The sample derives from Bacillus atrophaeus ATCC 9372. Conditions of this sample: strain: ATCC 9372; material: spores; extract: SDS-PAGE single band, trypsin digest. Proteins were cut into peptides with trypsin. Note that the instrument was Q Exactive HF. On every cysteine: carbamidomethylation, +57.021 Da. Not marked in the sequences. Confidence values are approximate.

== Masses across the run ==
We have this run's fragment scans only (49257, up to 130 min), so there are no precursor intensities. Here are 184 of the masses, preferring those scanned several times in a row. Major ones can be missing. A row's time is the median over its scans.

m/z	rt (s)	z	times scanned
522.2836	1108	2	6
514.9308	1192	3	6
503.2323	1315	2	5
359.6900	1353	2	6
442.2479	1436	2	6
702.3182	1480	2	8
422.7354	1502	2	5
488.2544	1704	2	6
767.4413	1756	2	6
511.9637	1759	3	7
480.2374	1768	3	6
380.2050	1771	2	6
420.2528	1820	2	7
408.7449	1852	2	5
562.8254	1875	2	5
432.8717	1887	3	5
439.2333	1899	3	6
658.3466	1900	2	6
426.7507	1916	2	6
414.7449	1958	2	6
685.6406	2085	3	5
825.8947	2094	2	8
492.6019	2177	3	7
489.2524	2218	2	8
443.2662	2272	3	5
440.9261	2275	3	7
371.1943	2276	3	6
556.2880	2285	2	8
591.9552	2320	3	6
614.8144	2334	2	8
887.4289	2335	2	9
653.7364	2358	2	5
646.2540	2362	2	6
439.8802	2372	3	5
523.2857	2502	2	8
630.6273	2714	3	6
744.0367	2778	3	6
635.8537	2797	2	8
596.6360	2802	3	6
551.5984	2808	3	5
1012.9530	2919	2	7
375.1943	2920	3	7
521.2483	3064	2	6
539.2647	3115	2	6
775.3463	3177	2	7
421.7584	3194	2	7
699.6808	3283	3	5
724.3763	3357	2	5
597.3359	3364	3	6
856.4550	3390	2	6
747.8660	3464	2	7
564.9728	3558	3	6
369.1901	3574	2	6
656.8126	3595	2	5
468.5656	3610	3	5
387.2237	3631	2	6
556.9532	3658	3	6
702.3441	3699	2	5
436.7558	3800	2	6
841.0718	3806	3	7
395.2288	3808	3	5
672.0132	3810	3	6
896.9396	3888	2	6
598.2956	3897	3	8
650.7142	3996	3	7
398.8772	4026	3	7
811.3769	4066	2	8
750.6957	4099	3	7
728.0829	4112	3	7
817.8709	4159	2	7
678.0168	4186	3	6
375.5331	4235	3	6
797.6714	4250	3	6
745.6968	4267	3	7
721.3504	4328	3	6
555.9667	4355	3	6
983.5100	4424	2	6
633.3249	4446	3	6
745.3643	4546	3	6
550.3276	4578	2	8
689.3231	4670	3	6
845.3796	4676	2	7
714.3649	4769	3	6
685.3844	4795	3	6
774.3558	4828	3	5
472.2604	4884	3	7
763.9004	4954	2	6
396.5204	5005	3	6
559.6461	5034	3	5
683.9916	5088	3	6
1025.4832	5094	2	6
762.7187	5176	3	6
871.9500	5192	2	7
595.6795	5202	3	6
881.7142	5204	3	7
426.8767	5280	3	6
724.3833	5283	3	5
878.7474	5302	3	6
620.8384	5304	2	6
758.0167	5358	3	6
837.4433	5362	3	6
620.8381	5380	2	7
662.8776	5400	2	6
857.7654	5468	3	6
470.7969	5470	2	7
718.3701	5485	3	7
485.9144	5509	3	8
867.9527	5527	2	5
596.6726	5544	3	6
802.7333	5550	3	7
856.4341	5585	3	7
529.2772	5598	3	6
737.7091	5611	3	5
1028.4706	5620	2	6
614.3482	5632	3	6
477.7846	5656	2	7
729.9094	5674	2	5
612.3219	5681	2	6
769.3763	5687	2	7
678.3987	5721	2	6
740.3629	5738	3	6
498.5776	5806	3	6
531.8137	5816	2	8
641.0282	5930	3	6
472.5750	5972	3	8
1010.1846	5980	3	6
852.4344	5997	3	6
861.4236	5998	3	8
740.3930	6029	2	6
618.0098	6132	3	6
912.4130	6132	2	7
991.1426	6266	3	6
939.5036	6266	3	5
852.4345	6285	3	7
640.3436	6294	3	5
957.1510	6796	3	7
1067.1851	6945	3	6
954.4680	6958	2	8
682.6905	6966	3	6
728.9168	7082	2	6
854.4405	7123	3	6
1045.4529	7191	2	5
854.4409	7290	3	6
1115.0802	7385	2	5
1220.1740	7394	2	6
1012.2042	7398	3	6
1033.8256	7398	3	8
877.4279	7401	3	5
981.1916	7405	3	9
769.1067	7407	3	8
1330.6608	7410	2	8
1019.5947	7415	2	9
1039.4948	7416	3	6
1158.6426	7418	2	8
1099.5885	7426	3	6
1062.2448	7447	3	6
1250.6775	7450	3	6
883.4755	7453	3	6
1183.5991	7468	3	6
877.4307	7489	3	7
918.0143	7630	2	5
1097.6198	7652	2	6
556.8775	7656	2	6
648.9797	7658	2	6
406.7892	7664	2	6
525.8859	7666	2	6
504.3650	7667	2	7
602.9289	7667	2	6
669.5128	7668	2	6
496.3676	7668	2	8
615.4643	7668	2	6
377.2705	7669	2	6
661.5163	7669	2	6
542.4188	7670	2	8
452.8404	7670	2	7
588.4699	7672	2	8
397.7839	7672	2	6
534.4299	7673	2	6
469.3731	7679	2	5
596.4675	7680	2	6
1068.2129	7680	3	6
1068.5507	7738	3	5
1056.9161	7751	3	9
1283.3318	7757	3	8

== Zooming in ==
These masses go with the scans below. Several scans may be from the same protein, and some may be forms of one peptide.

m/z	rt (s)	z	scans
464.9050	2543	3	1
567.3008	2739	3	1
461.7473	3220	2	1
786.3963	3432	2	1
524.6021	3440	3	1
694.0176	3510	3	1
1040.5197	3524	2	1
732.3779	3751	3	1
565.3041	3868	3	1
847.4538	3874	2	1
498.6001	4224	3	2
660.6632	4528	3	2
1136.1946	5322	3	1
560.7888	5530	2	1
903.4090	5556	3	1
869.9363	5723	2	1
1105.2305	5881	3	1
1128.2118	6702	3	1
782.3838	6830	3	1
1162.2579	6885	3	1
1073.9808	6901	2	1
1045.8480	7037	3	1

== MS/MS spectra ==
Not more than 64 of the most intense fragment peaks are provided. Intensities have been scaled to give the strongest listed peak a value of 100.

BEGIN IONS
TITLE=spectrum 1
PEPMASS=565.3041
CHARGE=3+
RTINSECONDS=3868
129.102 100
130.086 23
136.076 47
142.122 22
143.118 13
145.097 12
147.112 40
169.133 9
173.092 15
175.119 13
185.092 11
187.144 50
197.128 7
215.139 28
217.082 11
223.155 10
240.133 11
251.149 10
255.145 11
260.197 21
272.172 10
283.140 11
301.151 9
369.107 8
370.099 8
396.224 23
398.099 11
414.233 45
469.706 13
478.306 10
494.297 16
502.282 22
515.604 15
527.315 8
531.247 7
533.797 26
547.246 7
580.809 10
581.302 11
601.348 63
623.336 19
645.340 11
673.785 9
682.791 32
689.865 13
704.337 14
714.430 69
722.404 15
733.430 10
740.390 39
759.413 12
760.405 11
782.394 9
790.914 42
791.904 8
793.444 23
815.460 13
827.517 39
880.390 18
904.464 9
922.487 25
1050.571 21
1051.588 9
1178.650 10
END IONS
Fragment ions: 129.102 = y(1)-H2O+, 130.086 = y(1)-NH3+, 136.076 = imm Y, 147.112 = y(1)+, 187.144 = a(2)+, 197.128 = b(2)-H2O+, 215.139 = b(2)+, 260.197 = y(2)+, 494.297 = y(4)+, 581.302 = y(10)-NH3++, 623.336 = y(5)+, 645.340 = y(11)-H2O++, 689.865 = y(12)++, 722.404 = y(6)+, 740.390 = y(13)++, 782.394 = y(14)-NH3++, 790.914 = y(14)++, 793.444 = y(7)+, 904.464 = y(8)-H2O+, 922.487 = y(8)+, 1050.571 = y(9)+, 1178.650 = y(10)+
Proposed peptide: ITTAEQKEAVEAYIK, confident

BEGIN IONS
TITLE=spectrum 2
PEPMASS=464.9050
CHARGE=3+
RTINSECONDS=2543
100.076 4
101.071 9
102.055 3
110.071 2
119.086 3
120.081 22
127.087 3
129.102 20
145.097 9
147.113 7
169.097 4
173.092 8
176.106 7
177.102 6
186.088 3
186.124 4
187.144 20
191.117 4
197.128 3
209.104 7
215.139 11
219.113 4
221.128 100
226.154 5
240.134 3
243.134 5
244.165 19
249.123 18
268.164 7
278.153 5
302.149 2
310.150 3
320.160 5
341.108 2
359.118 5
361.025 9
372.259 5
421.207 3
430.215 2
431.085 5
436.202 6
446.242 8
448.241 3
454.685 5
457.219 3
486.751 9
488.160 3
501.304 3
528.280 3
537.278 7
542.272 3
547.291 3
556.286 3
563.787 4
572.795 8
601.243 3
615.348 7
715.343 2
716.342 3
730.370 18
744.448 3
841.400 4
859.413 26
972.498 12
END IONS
Fragment ions: 102.055 = imm E, 120.081 = imm F, 129.102 = y(1)-H2O+, 145.097 = internal AT-CO, 147.113 = y(1)+, 173.092 = internal AT, 187.144 = internal TL-CO, 191.117 = internal FA-CO, 197.128 = internal TL-H2O, 215.139 = internal TL, 219.113 = internal FA, 221.128 = a(2)+, 226.154 = y(2)-H2O+, 243.134 = internal LE, 244.165 = y(2)+, 249.123 = b(2)+, 302.149 = b(3)-H2O+, 320.160 = b(3)+, 341.108 = internal EDN-H2O, 359.118 = internal EDN, 372.259 = y(3)+, 421.207 = b(4)+, 430.215 = y(7)++, 486.751 = y(8)++, 488.160 = internal EDNE, 501.304 = y(4)+, 537.278 = y(9)++, 563.787 = y(10)-H2O++, 572.795 = y(10)++, 615.348 = y(5)+, 730.370 = y(6)+, 841.400 = y(7)-H2O+, 859.413 = y(7)+, 972.498 = y(8)+
Proposed peptide: TFATLEDNEKPK, confident
Probably co-isolated: AHTFVTGQTPAMK, charge 3, m/z 463.57; its peaks: 209.104 = b(2)+, 278.153 = y(2)+, 310.150 = b(3)+, 446.242 = y(4)+, 457.219 = b(4)+, 547.291 = y(5)+, 556.286 = b(5)+

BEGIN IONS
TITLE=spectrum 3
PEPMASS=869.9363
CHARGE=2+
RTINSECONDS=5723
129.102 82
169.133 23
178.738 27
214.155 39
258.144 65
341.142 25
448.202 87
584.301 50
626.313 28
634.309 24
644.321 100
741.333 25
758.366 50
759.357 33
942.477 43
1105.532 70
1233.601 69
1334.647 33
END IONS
Fragment ions: 129.102 = y(1)-H2O+, 258.144 = b(3)+, 448.202 = y(4)+, 626.313 = y(6)-H2O+, 634.309 = b(7)+, 644.321 = y(6)+, 741.333 = y(7)-NH3+, 758.366 = y(7)+, 942.477 = y(9)+, 1105.532 = y(10)+, 1233.601 = y(12)+, 1334.647 = y(13)+
Proposed peptide: TGVFTGAYAINPVN[+0.9840]GEK, fairly confident

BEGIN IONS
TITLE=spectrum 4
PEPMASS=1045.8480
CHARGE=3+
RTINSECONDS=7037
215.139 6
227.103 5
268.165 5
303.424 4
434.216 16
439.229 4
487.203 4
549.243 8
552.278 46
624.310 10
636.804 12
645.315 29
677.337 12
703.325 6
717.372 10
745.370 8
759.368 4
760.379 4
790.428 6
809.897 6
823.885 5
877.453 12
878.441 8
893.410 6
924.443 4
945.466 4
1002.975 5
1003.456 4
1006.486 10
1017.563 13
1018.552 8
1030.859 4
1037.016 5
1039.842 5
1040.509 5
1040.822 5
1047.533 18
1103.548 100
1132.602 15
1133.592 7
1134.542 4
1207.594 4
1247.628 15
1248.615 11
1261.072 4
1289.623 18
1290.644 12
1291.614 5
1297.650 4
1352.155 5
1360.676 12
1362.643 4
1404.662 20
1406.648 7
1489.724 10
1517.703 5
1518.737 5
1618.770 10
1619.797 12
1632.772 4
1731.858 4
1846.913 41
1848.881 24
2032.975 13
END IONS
Fragment ions: 215.139 = b(2)+, 227.103 = internal PE, 268.165 = b(3)-H2O+, 434.216 = y(3)+, 439.229 = y(7)++, 487.203 = internal DLEE, 549.243 = y(4)+, 552.278 = y(9)++, 624.310 = b(11)++, 636.804 = y(10)-NH3++, 645.315 = y(10)++, 677.337 = y(5)+, 745.370 = b(13)++, 759.368 = y(12)++, 790.428 = y(6)+, 809.897 = b(14)++, 823.885 = y(13)++, 877.453 = y(7)+, 1006.486 = y(8)+, 1017.563 = b(9)+, 1039.842 = parent-H2O+++, 1103.548 = y(9)+, 1132.602 = b(10)+, 1247.628 = b(11)+, 1289.623 = y(10)+, 1360.676 = b(12)+, 1404.662 = y(11)+, 1489.724 = b(13)+, 1618.770 = b(14)+, 1731.858 = b(15)+, 1846.913 = b(16)+, 2032.975 = b(17)+
Proposed peptide: ITAYADRLLDDLEELDWPESIKDMQR, confident

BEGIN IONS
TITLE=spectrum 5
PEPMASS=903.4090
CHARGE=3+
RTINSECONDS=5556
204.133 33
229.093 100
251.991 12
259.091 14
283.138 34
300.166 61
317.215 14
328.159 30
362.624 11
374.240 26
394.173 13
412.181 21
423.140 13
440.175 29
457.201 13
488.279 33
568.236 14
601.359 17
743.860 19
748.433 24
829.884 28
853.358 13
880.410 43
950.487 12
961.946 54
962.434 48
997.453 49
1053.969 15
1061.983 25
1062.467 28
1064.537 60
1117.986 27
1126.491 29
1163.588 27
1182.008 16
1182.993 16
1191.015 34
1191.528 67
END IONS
Fragment ions: 204.133 = y(2)+, 229.093 = b(3)+, 259.091 = internal EE, 300.166 = a(4)+, 317.215 = y(3)+, 328.159 = b(4)+, 374.240 = y(4)+, 440.175 = b(5)-NH3+, 457.201 = b(5)+, 488.279 = y(5)+, 568.236 = b(6)-H2O+, 601.359 = y(6)+, 743.860 = y(14)++, 748.433 = y(7)+, 829.884 = y(16)++, 880.410 = y(17)++, 950.487 = y(9)+, 961.946 = y(18)++, 997.453 = y(19)++, 1061.983 = y(20)++, 1064.537 = y(10)+, 1117.986 = y(21)-NH3++, 1126.491 = y(21)++, 1163.588 = y(11)+, 1182.008 = y(22)-H2O++, 1191.015 = y(22)++
Proposed peptide: GGNVEEEAYTGDGEHVNSDFLNGLGK, confident

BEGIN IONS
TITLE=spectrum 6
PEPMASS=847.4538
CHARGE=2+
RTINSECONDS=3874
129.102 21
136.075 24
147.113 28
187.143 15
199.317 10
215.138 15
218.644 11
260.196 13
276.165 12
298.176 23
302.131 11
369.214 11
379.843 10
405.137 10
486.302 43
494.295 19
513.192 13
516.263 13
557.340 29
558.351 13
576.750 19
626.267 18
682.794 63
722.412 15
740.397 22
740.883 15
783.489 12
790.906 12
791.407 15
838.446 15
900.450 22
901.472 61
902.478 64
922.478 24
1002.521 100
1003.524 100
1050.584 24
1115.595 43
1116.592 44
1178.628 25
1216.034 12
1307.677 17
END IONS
Same neutral mass as scan 1, at another charge and at about the same time. Shared peaks include that scan's y(2)+, y(4)+, y(6)+, y(8)+, y(9)+, y(10)+, y(13)++ and y(14)++.
Fragment ions: 129.102 = y(1)-H2O+, 136.075 = imm Y, 147.113 = y(1)+, 187.143 = a(2)+, 215.138 = b(2)+, 260.196 = y(2)+, 298.176 = b(3)-H2O+, 369.214 = b(4)-H2O+, 494.295 = y(4)+, 516.263 = b(5)+, 722.412 = y(6)+, 740.397 = y(13)++, 790.906 = y(14)++, 791.407 = y(14)++ iso1, 838.446 = parent-H2O++, 901.472 = b(8)+, 902.478 = b(8)+ iso1, 922.478 = y(8)+, 1050.584 = y(9)+, 1178.628 = y(10)+, 1307.677 = y(11)+
Proposed peptide: ITTAEQKEAVEAYIK, confident
Probably co-isolated: GDADAM[+15.9949]ITGGTEAPLTR, charge 2, m/z 846.40; its peaks: 276.165 = y(2)+, 486.302 = y(4)+, 557.340 = y(5)+, 1002.521 = y(10)+, 1115.595 = y(11)+

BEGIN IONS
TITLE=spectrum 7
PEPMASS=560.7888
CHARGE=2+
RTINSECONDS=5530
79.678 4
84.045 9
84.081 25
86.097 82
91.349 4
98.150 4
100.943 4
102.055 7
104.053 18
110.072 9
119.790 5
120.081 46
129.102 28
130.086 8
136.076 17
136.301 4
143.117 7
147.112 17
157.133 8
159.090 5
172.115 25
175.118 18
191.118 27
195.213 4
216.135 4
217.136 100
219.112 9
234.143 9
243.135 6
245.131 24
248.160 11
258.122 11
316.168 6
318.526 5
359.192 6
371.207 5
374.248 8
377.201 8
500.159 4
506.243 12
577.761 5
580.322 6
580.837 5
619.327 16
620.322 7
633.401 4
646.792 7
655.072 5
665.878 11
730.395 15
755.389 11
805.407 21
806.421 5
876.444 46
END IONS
Fragment ions: 84.045 = imm E-H2O, 84.081 = imm K-NH3, 86.097 = imm L/I, 102.055 = imm E, 104.053 = imm M, 129.102 = y(1)-H2O+, 130.086 = y(1)-NH3+, 147.112 = y(1)+, 159.090 = imm W, 217.136 = a(2)+, 243.135 = internal LE, 245.131 = b(2)+, 248.160 = y(2)+, 258.122 = internal AW, 316.168 = b(3)+, 359.192 = y(3)-H2O+, 371.207 = internal IAW, 377.201 = y(3)+, 506.243 = y(4)+, 619.327 = y(5)+, 805.407 = y(6)+, 876.444 = y(7)+
Proposed peptide: MIAWLEETK, confident

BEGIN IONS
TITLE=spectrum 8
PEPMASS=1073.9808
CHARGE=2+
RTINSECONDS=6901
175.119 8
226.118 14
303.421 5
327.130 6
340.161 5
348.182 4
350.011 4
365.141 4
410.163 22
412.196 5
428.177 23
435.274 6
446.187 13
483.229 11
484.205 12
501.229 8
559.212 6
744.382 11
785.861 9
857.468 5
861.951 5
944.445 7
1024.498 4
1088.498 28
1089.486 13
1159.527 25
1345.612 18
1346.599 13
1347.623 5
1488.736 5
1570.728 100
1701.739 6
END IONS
Fragment ions: 175.119 = y(1)+, 226.118 = internal PQ, 327.130 = b(3)-H2O+, 412.196 = internal PQW, 428.177 = b(4)-H2O+, 435.274 = y(3)+, 446.187 = b(4)+, 559.212 = b(5)-H2O+, 785.861 = y(12)++, 944.445 = y(6)+, 1088.498 = y(8)+, 1159.527 = y(9)+, 1345.612 = y(10)+, 1570.728 = y(12)+, 1701.739 = y(13)+
Proposed peptide: ETNTMPQWAGSCWYFLR, confident

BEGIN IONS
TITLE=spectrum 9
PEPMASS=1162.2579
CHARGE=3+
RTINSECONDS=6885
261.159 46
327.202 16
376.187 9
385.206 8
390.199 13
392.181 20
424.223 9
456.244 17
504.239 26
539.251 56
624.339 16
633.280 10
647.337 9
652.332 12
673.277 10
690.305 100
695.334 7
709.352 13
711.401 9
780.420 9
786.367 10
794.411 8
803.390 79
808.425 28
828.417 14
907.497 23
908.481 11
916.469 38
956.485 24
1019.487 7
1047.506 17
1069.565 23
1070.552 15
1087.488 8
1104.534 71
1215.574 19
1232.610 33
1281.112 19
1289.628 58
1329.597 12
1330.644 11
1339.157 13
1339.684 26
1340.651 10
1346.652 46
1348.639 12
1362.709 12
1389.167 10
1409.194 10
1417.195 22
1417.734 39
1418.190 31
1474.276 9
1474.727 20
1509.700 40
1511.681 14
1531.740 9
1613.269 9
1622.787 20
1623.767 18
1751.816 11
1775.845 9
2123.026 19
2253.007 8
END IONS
Fragment ions: 261.159 = b(2)+, 327.202 = internal PTK, 385.206 = internal DIGV, 390.199 = y(3)+, 392.181 = internal LYD, 424.223 = b(3)+, 456.244 = internal PTKE, 504.239 = y(4)+, 539.251 = b(4)+, 624.339 = a(5)+, 633.280 = y(5)+, 652.332 = b(5)+, 673.277 = y(6)-NH3+, 690.305 = y(6)+, 709.352 = b(6)+, 786.367 = y(7)-NH3+, 803.390 = y(7)+, 808.425 = b(7)+, 907.497 = b(8)+, 916.469 = y(8)+, 1047.506 = y(9)+, 1087.488 = y(10)-NH3+, 1104.534 = y(10)+, 1215.574 = y(11)-NH3+, 1232.610 = y(11)+, 1281.112 = y(22)-NH3++, 1289.628 = y(22)++, 1329.597 = y(12)-NH3+, 1330.644 = y(23)-NH3++, 1339.157 = y(23)++, 1346.652 = y(12)+, 1362.709 = b(12)+, 1417.195 = y(25)++, 1417.734 = b(25)-H2O++, 1509.700 = y(13)+, 1622.787 = y(14)+, 2123.026 = y(18)+
Proposed peptide: FLYDIGVVPTKEPFQQLYNQGMILGENNEK, confident

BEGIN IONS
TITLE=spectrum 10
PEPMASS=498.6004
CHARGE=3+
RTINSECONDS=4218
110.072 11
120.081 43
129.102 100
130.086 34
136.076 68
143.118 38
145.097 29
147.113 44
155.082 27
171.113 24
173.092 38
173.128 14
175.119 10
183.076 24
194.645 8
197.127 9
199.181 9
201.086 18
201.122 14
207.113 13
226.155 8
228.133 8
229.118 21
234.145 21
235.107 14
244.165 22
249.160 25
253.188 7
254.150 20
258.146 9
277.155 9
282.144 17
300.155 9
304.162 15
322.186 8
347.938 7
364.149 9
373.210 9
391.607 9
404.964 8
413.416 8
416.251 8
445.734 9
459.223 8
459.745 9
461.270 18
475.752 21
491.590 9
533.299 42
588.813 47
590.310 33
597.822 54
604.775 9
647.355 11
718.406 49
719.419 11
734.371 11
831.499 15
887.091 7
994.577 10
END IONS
Fragment ions: 129.102 = y(1)-H2O+, 130.086 = y(1)-NH3+, 136.076 = imm Y, 143.118 = internal AV-CO, 147.113 = y(1)+, 171.113 = internal AV, 173.092 = a(2)+, 183.076 = b(2)-H2O+, 201.086 = b(2)+, 201.122 = internal VE-CO, 207.113 = internal AY-CO, 228.133 = internal VQ, 229.118 = internal VE, 234.145 = y(2)+, 235.107 = internal AY, 249.160 = internal YI-CO, 258.146 = internal KE, 277.155 = internal YI, 282.144 = b(3)-H2O+, 300.155 = b(3)+, 364.149 = internal EAY, 416.251 = y(7)++, 461.270 = y(4)+, 533.299 = y(9)++, 588.813 = y(10)-H2O++, 590.310 = y(5)+, 597.822 = y(10)++, 647.355 = y(11)++, 718.406 = y(6)+, 831.499 = y(7)+
Proposed peptide: EAVEAYIKEVQSK, confident

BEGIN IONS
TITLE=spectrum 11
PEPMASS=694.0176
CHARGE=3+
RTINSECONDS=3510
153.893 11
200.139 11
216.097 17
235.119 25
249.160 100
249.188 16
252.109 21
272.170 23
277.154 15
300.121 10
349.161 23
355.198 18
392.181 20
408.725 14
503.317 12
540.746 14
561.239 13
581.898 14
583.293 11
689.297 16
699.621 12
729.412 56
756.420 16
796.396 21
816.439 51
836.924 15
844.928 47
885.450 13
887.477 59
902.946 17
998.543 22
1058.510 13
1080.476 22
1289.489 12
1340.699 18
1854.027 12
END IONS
Fragment ions: 235.119 = internal PH, 249.160 = a(2)+, 252.109 = internal HN, 277.154 = b(2)+, 349.161 = internal PHN, 355.198 = internal PEK, 392.181 = b(3)+, 408.725 = y(7)++, 503.317 = y(4)+, 540.746 = b(9)++, 561.239 = internal PHNPD, 689.297 = internal PHNPDQ, 729.412 = y(6)+, 796.396 = y(14)++, 816.439 = y(7)+, 844.928 = y(15)++, 887.477 = y(8)+, 1080.476 = b(9)+, 1340.699 = y(12)+
Proposed peptide: YIDPHNPDQLASPEKLDK, confident

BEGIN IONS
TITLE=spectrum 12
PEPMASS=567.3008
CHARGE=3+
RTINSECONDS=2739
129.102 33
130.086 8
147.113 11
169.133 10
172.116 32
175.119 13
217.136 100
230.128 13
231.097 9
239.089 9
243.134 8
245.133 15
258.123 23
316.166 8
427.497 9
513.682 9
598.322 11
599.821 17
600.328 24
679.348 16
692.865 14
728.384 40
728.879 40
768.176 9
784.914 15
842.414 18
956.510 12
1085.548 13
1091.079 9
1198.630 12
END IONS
Against scan 7, the neutral mass is about 579.32 Da heavier. Shared peaks include scan 7's b(2)+, b(3)+ and y(1)+. Moved by the same mass: scan 7's y(3)+ to 956.510 (y(8)+ here), y(4)+ to 1085.548 (y(9)+ here), y(5)+ to 1198.630 (y(10)+ here).
Fragment ions: 129.102 = y(1)-H2O+, 130.086 = y(1)-NH3+, 147.113 = y(1)+, 217.136 = a(2)+, 230.128 = internal AW-CO, 231.097 = internal ET, 243.134 = internal LE, 245.133 = b(2)+, 258.123 = internal AW, 316.166 = b(3)+, 598.322 = y(5)+, 599.821 = y(10)++, 600.328 = y(10)++ iso1, 692.865 = y(11)++, 728.384 = y(12)++, 784.914 = y(13)++, 956.510 = y(8)+, 1085.548 = y(9)+, 1198.630 = y(10)+
Proposed peptide: MIAWLEETKHGEKK, confident

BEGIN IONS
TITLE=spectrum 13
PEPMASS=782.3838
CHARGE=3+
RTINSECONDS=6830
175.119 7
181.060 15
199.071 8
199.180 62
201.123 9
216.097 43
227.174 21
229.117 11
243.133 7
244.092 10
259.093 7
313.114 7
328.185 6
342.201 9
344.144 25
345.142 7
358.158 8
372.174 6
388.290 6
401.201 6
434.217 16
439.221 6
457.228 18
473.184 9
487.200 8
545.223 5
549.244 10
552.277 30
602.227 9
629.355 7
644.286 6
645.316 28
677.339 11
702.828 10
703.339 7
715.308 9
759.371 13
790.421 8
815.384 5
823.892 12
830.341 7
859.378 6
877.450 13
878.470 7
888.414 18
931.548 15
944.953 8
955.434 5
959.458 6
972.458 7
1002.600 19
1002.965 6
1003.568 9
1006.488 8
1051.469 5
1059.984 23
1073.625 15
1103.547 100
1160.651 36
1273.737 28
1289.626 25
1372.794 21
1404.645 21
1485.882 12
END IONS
Relative to scan 4, this peptide measures about 790.39 Da lighter. The peaks in common include scan 4's y(8)+, y(9)+, y(9)++, y(10)+, y(10)++, y(11)+, y(12)++ and y(13)++. Moved by the same mass: that scan's b(9)+ to 227.174 (b(2)+ here), b(10)+ to 342.201 (b(3)+ here), b(11)+ to 457.228 (b(4)+ here).
Fragment ions: 175.119 = y(1)+, 199.180 = a(2)+, 201.123 = internal SI, 227.174 = b(2)+, 229.117 = internal LD, 243.133 = internal LE, 259.093 = internal EE, 342.201 = b(3)+, 344.144 = internal LDD, 358.158 = internal DLE, 372.174 = internal LEE, 434.217 = y(3)+, 439.221 = b(4)-H2O+, 457.228 = b(4)+, 473.184 = internal DDLE, 487.200 = internal DLEE, 549.244 = y(4)+, 552.277 = y(9)++, 645.316 = y(10)++, 677.339 = y(5)+, 702.828 = y(11)++, 759.371 = y(12)++, 790.421 = y(6)+, 815.384 = y(13)-NH3++, 823.892 = y(13)++, 877.450 = y(7)+, 888.414 = y(14)++, 944.953 = y(15)++, 1006.488 = y(8)+, 1051.469 = y(17)-NH3++, 1059.984 = y(17)++, 1103.547 = y(9)+, 1289.626 = y(10)+, 1404.645 = y(11)+
Proposed peptide: LLDDLEELDWPESIKDMQR, confident
Probably co-isolated: SQNESVDVIVISAASELDVIKK, charge 3, m/z 782.09; its peaks: 216.097 = b(2)+, 388.290 = y(3)+, 859.378 = b(8)+, 931.548 = y(8)+, 972.458 = b(9)+, 1160.651 = y(11)+, 1273.737 = y(12)+, 1372.794 = y(13)+, 1485.882 = y(14)+

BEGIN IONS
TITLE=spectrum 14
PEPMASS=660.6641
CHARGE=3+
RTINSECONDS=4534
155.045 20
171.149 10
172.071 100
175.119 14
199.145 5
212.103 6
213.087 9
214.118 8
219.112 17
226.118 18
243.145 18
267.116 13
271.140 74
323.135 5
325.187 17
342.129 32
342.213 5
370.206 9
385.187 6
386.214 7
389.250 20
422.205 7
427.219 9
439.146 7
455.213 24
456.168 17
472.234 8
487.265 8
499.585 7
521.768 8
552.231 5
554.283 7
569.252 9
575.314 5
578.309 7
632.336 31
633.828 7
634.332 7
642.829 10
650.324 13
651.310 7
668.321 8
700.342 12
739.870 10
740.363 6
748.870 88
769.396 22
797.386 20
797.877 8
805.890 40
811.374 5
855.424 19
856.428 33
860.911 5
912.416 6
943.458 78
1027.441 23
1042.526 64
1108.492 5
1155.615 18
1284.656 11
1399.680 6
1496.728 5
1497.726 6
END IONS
Fragment ions: 155.045 = b(2)-NH3+, 171.149 = internal VV-CO, 172.071 = b(2)+, 175.119 = y(1)+, 199.145 = internal VV, 212.103 = internal NP, 213.087 = internal PD, 214.118 = internal NV, 243.145 = a(3)+, 271.140 = b(3)+, 342.129 = internal PDE, 342.213 = a(4)+, 370.206 = b(4)+, 389.250 = y(3)+, 455.213 = internal PDEI, 472.234 = y(9)++, 521.768 = y(10)++, 554.283 = internal PDEIV, 575.314 = y(5)+, 578.309 = y(11)++, 632.336 = y(6)+, 633.828 = y(12)-H2O++, 634.332 = y(12)-H2O++ iso1, 642.829 = y(12)++, 700.342 = y(13)++, 739.870 = y(14)-H2O++, 740.363 = y(14)-NH3++, 748.870 = y(14)++, 769.396 = y(7)+, 805.890 = y(15)++, 855.424 = y(16)++, 856.428 = y(8)+, 943.458 = y(9)+, 1042.526 = y(10)+, 1155.615 = y(11)+, 1284.656 = y(12)+, 1399.680 = y(13)+, 1496.728 = y(14)+, 1497.726 = y(14)+ iso1
Proposed peptide: GNVVNPDEIVSSHGADTLR, confident
Probably co-isolated: YMDDFYTPNR, charge 2, m/z 661.28; its peaks: 386.214 = y(3)+, 487.265 = y(4)+, 650.324 = y(5)+, 912.416 = y(7)+, 1027.441 = y(8)+

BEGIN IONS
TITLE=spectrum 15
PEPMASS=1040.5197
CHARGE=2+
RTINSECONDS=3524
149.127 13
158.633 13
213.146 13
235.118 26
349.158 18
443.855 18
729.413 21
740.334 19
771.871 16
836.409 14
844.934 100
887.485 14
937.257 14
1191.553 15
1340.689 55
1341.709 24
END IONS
Same neutral mass as scan 11, in a different charge state and at about the same time. The peaks in common include scan 11's y(6)+, y(8)+, y(12)+ and y(15)++.
Fragment ions: 235.118 = internal PH, 349.158 = internal PHN, 729.413 = y(6)+, 740.334 = b(6)+, 836.409 = y(15)-NH3++, 844.934 = y(15)++, 887.485 = y(8)+, 1340.689 = y(12)+
Proposed peptide: YIDPHNPDQLASPEKLDK, tentative

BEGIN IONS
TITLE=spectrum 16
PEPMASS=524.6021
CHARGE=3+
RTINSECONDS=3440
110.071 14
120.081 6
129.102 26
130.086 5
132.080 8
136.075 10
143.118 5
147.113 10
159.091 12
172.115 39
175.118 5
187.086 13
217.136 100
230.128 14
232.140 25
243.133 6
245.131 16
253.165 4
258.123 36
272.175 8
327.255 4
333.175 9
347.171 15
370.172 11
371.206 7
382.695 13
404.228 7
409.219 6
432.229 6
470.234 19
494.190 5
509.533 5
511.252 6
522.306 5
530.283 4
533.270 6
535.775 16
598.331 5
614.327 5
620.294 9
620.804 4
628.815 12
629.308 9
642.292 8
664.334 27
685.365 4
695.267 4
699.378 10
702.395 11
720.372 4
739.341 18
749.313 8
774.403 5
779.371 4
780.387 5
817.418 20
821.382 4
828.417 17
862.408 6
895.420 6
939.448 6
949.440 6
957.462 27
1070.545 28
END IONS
Against scan 12, this peptide measures about 128.10 Da lighter. Recurring here: scan 12's b(2)+ and y(1)+. Moved by the same mass, divided by the ion's charge: scan 12's y(5)+ to 470.234 (y(4)+ here), y(8)+ to 828.417 (y(7)+ here), y(9)+ to 957.462 (y(8)+ here), y(10)+ to 1070.545 (y(9)+ here), y(10)++ to 535.775 (y(9)++ here).
Fragment ions: 110.071 = imm H, 129.102 = y(1)-H2O+, 130.086 = y(1)-NH3+, 147.113 = y(1)+, 159.091 = imm W, 217.136 = a(2)+, 230.128 = internal AW-CO, 243.133 = internal LE, 245.131 = b(2)+, 258.123 = internal AW, 333.175 = y(3)+, 371.206 = internal IAW, 470.234 = y(4)+, 535.775 = y(9)++, 598.331 = y(5)+, 628.815 = y(10)++, 664.334 = y(11)++, 699.378 = y(6)+, 828.417 = y(7)+, 939.448 = y(8)-H2O+, 957.462 = y(8)+, 1070.545 = y(9)+
Proposed peptide: MIAWLEETKHGEK, confident

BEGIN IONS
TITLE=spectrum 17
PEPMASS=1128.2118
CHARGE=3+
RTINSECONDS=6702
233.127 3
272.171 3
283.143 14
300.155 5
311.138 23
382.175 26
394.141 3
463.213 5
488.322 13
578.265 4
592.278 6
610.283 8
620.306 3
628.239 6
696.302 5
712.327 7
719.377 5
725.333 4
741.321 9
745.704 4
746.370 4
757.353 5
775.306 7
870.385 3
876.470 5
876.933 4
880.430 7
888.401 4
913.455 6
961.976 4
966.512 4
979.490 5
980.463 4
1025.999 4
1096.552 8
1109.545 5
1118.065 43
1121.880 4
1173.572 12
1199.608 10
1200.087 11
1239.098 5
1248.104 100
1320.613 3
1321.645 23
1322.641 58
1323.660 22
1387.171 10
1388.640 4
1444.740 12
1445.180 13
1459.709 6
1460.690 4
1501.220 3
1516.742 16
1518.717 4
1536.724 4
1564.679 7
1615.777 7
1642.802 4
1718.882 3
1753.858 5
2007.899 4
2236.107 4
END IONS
Fragment ions: 283.143 = a(2)+, 300.155 = internal ALD, 311.138 = b(2)+, 382.175 = b(3)+, 394.141 = internal DMF, 463.213 = internal YALD, 488.322 = y(4)+, 592.278 = b(5)-H2O+, 610.283 = b(5)+, 741.321 = b(6)+, 870.385 = b(7)-H2O+, 876.470 = y(8)+, 876.933 = y(16)++, 888.401 = b(7)+, 961.976 = y(18)++, 1025.999 = y(20)++, 1096.552 = y(10)+, 1109.545 = y(22)-NH3++, 1118.065 = y(22)++, 1199.608 = y(23)++, 1239.098 = y(24)-H2O++, 1248.104 = y(24)++, 1321.645 = y(25)++, 1322.641 = y(12)+, 1387.171 = y(26)++, 1459.709 = y(13)+, 1501.220 = y(28)++, 1516.742 = y(14)+, 1536.724 = y(29)++, 1615.777 = y(15)+
Proposed peptide: FYALDMFPYPSGAGLHVGHPEGYTATDILSR, confident

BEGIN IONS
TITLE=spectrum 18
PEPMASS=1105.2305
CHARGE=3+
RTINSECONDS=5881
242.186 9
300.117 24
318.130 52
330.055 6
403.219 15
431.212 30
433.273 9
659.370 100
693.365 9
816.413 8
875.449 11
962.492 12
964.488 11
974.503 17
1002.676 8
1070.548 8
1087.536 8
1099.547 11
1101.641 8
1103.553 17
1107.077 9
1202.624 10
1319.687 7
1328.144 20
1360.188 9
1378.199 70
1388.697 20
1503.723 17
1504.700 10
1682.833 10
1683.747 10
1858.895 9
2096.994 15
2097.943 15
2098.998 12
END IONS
Fragment ions: 242.186 = internal IK, 300.117 = b(3)-H2O+, 318.130 = b(3)+, 403.219 = a(4)+, 431.212 = b(4)+, 433.273 = y(4)+, 659.370 = y(6)+, 816.413 = y(14)++, 875.449 = y(8)+, 974.503 = y(9)+, 1070.548 = y(19)++, 1087.536 = b(11)+, 1099.547 = parent-NH3+++, 1103.553 = y(10)+, 1202.624 = y(11)+, 1328.144 = b(25)++, 1378.199 = y(26)++, 1388.697 = y(12)+, 1503.723 = y(13)+, 1682.833 = b(17)+
Proposed peptide: TSEIKPSGTGESPLANIKDWVEVTDPETGKK, fairly confident

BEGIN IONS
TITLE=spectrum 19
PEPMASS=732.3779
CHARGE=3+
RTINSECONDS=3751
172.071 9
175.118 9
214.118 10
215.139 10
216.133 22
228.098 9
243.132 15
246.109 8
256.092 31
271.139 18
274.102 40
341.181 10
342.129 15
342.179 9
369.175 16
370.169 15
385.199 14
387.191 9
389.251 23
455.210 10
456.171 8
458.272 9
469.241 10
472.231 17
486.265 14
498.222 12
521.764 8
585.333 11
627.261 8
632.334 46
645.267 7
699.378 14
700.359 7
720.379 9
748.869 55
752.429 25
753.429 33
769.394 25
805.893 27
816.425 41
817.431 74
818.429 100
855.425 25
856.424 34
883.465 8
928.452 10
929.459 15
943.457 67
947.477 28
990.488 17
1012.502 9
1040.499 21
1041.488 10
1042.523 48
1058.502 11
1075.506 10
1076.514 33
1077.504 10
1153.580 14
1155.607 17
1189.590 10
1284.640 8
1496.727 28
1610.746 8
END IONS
Relative to scan 14, the neutral mass is about 215.14 Da heavier. Shared peaks include scan 14's y(10)+, y(10)++, y(11)+, y(12)+, y(14)+, y(14)++, y(15)++ and y(16)++. Moved by the same mass: scan 14's b(4)+ to 585.333 (b(6)+ here).
Fragment ions: 172.071 = internal GN, 175.118 = y(1)+, 214.118 = internal NV, 215.139 = internal TL, 216.133 = b(2)+, 243.132 = internal EI, 271.139 = internal GNV, 341.181 = b(7)-H2O++, 342.129 = internal PDE, 370.169 = b(4)-NH3+, 385.199 = y(7)++, 389.251 = y(3)+, 455.210 = internal PDEI, 456.171 = internal NPDE, 458.272 = a(5)+, 469.241 = b(5)-NH3+, 472.231 = y(9)++, 486.265 = b(5)+, 521.764 = y(10)++, 585.333 = b(6)+, 632.334 = y(6)+, 699.378 = b(7)+, 748.869 = y(14)++, 769.394 = y(7)+, 805.893 = y(15)++, 855.425 = y(16)++, 856.424 = y(8)+, 943.457 = y(9)+, 990.488 = y(19)++, 1012.502 = a(10)+, 1040.499 = b(10)+, 1042.523 = y(10)+, 1153.580 = b(11)+, 1155.607 = y(11)+, 1284.640 = y(12)+, 1496.727 = y(14)+
Proposed peptide: SKGNVVNPDEIVSSHGADTLR, fairly confident

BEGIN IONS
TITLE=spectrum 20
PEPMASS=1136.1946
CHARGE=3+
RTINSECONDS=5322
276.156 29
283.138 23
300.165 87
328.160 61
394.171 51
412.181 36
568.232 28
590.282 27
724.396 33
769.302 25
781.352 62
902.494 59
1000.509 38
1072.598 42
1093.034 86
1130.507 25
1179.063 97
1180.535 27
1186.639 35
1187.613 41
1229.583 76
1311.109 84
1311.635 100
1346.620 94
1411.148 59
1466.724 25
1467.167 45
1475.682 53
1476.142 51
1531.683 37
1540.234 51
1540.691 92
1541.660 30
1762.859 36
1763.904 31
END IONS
Relative to scan 5, this peptide measures about 698.36 Da heavier. The peaks in common include that scan's b(4)+. Shifted by that mass, divided by the ion's charge: scan 5's y(2)+ to 902.494 (y(8)+ here), y(4)+ to 1072.598 (y(10)+ here), y(5)+ to 1186.639 (y(11)+ here), y(14)++ to 1093.034 (y(20)++ here), y(16)++ to 1179.063 (y(22)++ here).
Fragment ions: 276.156 = y(2)+, 300.165 = a(4)+, 328.160 = b(4)+, 568.232 = b(6)-H2O+, 769.302 = b(8)-NH3+, 902.494 = y(8)+, 1072.598 = y(10)+, 1093.034 = y(20)++, 1130.507 = parent-NH3+++, 1179.063 = y(22)++, 1186.639 = y(11)+, 1229.583 = y(23)++, 1311.109 = y(24)++, 1346.620 = y(25)++, 1411.148 = y(26)++, 1467.167 = y(27)-NH3++, 1475.682 = y(27)++, 1531.683 = y(28)-NH3++, 1540.234 = y(28)++
Proposed peptide: GGNVEEEAYTGDGEHVNSDFLNGLGKQEAIEK, fairly confident

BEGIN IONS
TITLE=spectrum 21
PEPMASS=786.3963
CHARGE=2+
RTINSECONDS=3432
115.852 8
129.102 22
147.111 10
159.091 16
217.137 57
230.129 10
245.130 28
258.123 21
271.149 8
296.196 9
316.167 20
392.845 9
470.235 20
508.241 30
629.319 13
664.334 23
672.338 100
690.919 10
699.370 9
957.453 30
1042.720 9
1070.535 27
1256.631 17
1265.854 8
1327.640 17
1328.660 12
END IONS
Same neutral mass as scan 16, at another charge and at about the same time. Shared peaks include that scan's b(2)+, y(1)+, y(4)+, y(6)+, y(8)+, y(9)+ and y(11)++.
Fragment ions: 129.102 = y(1)-H2O+, 147.111 = y(1)+, 159.091 = imm W, 217.137 = a(2)+, 245.130 = b(2)+, 258.123 = internal AW, 316.167 = b(3)+, 470.235 = y(4)+, 664.334 = y(11)++, 699.370 = y(6)+, 957.453 = y(8)+, 1070.535 = y(9)+, 1256.631 = y(10)+, 1327.640 = y(11)+
Proposed peptide: MIAWLEETKHGEK, confident

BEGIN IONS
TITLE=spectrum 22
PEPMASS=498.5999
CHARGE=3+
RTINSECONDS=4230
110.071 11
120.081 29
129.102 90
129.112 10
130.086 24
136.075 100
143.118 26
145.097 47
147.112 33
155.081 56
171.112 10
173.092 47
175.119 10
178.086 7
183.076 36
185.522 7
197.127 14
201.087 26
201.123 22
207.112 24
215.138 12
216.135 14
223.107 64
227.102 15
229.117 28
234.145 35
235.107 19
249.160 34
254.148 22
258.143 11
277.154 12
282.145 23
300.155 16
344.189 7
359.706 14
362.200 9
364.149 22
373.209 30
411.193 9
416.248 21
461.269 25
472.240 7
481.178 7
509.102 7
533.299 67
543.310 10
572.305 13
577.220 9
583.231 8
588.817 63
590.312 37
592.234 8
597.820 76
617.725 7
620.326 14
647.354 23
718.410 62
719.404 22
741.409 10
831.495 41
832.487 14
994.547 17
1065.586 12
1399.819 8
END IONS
Same precursor as scan 10 and at about the same time. Shared peaks include that scan's y(4)+, y(5)+, y(6)+, y(7)+, y(7)++, y(9)++, y(10)++ and y(11)++.
Fragment ions: 129.102 = y(1)-H2O+, 130.086 = y(1)-NH3+, 136.075 = imm Y, 143.118 = internal AV-CO, 147.112 = y(1)+, 171.112 = internal AV, 173.092 = a(2)+, 183.076 = b(2)-H2O+, 201.087 = b(2)+, 201.123 = internal VE-CO, 207.112 = internal AY-CO, 216.135 = y(2)-H2O+, 229.117 = internal VE, 234.145 = y(2)+, 235.107 = internal AY, 249.160 = internal YI-CO, 258.143 = internal KE, 277.154 = internal YI, 282.145 = b(3)-H2O+, 300.155 = b(3)+, 344.189 = y(3)-H2O+, 359.706 = y(6)++, 362.200 = y(3)+, 364.149 = internal EAY, 411.193 = b(4)-H2O+, 416.248 = y(7)++, 461.269 = y(4)+, 533.299 = y(9)++, 572.305 = y(5)-H2O+, 588.817 = y(10)-H2O++, 590.312 = y(5)+, 597.820 = y(10)++, 647.354 = y(11)++, 718.410 = y(6)+, 831.495 = y(7)+, 994.547 = y(8)+, 1065.586 = y(9)+
Proposed peptide: EAVEAYIKEVQSK, confident

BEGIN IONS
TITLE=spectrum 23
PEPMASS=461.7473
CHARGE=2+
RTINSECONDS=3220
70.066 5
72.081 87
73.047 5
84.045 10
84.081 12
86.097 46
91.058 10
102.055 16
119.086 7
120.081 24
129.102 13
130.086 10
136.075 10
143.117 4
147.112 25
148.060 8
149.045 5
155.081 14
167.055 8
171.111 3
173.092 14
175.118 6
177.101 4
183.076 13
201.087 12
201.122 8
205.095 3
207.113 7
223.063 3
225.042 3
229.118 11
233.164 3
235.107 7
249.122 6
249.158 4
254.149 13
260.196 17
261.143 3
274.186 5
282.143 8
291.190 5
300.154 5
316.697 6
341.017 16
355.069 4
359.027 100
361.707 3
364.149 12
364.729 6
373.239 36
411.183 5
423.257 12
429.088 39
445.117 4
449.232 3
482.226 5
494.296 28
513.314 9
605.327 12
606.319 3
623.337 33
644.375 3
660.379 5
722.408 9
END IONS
Compared with scan 22, the neutral mass is about 571.30 Da lighter. The peaks in common include that scan's b(2)+, b(3)+ and y(1)+. Shifted by that mass, divided by the ion's charge: scan 22's y(7)+ to 260.196 (y(2)+ here), y(8)+ to 423.257 (y(3)+ here), y(9)+ to 494.296 (y(4)+ here), y(11)++ to 361.707 (y(6)++ here).
Fragment ions: 72.081 = imm V, 84.045 = imm E-H2O, 84.081 = imm K-NH3, 86.097 = imm L/I, 102.055 = a(1)+, 129.102 = y(1)-H2O+, 130.086 = y(1)-NH3+, 136.075 = imm Y, 143.117 = internal AV-CO, 147.112 = y(1)+, 171.111 = internal AV, 173.092 = a(2)+, 183.076 = b(2)-H2O+, 201.087 = b(2)+, 201.122 = internal VE-CO, 207.113 = internal AY-CO, 229.118 = internal VE, 235.107 = internal AY, 260.196 = y(2)+, 282.143 = b(3)-H2O+, 300.154 = b(3)+, 361.707 = y(6)++, 364.149 = internal EAY, 411.183 = b(4)-H2O+, 423.257 = y(3)+, 482.226 = b(5)-H2O+, 494.296 = y(4)+, 605.327 = y(5)-H2O+, 623.337 = y(5)+, 722.408 = y(6)+
Proposed peptide: EAVEAYIK, confident

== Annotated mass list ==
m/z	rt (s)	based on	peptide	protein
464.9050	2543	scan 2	TFATLEDNEKPK	leuS
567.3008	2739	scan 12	MIAWLEETKHGEKK	leuS
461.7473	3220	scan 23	EAVEAYIK	leuS
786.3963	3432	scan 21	MIAWLEETKHGEK	leuS
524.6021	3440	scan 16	MIAWLEETKHGEK	leuS
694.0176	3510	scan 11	YIDPHNPDQLASPEKLDK	leuS
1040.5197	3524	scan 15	YIDPHNPDQLASPEKLDK (uncertain)	leuS, if the peptide is right
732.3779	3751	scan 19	SKGNVVNPDEIVSSHGADTLR	leuS
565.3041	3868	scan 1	ITTAEQKEAVEAYIK	leuS
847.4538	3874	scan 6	ITTAEQKEAVEAYIK	leuS
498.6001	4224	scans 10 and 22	EAVEAYIKEVQSK	leuS
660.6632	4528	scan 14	GNVVNPDEIVSSHGADTLR	leuS
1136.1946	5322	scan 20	GGNVEEEAYTGDGEHVNSDFLNGLGKQEAIEK	leuS
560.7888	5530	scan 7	MIAWLEETK	leuS
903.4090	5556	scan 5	GGNVEEEAYTGDGEHVNSDFLNGLGK	leuS
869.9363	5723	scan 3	TGVFTGAYAINPVN[+0.9840]GEK	leuS
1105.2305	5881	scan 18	TSEIKPSGTGESPLANIKDWVEVTDPETGKK	leuS
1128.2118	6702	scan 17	FYALDMFPYPSGAGLHVGHPEGYTATDILSR	leuS
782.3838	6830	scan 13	LLDDLEELDWPESIKDMQR	leuS
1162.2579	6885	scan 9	FLYDIGVVPTKEPFQQLYNQGMILGENNEK	leuS
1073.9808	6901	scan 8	ETNTMPQWAGSCWYFLR	leuS
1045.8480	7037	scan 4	ITAYADRLLDDLEELDWPESIKDMQR	leuS

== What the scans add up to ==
- Scans 1, 2, 3, 4, 5, 6, 7, 8, 9, 10, 11, 12, 13, 14, 16, 17, 18, 19, 20, 21, 22 and 23: 19 peptides of Leucine--tRNA ligase (leuS, A0ABM5M0D6). These scans cover residues 21-63, 194-219, 269-288, 301-317, 362-407, 452-482, 486-520, 547-576 and 580-600 of its 804 residues. Scan 15 may belong here too.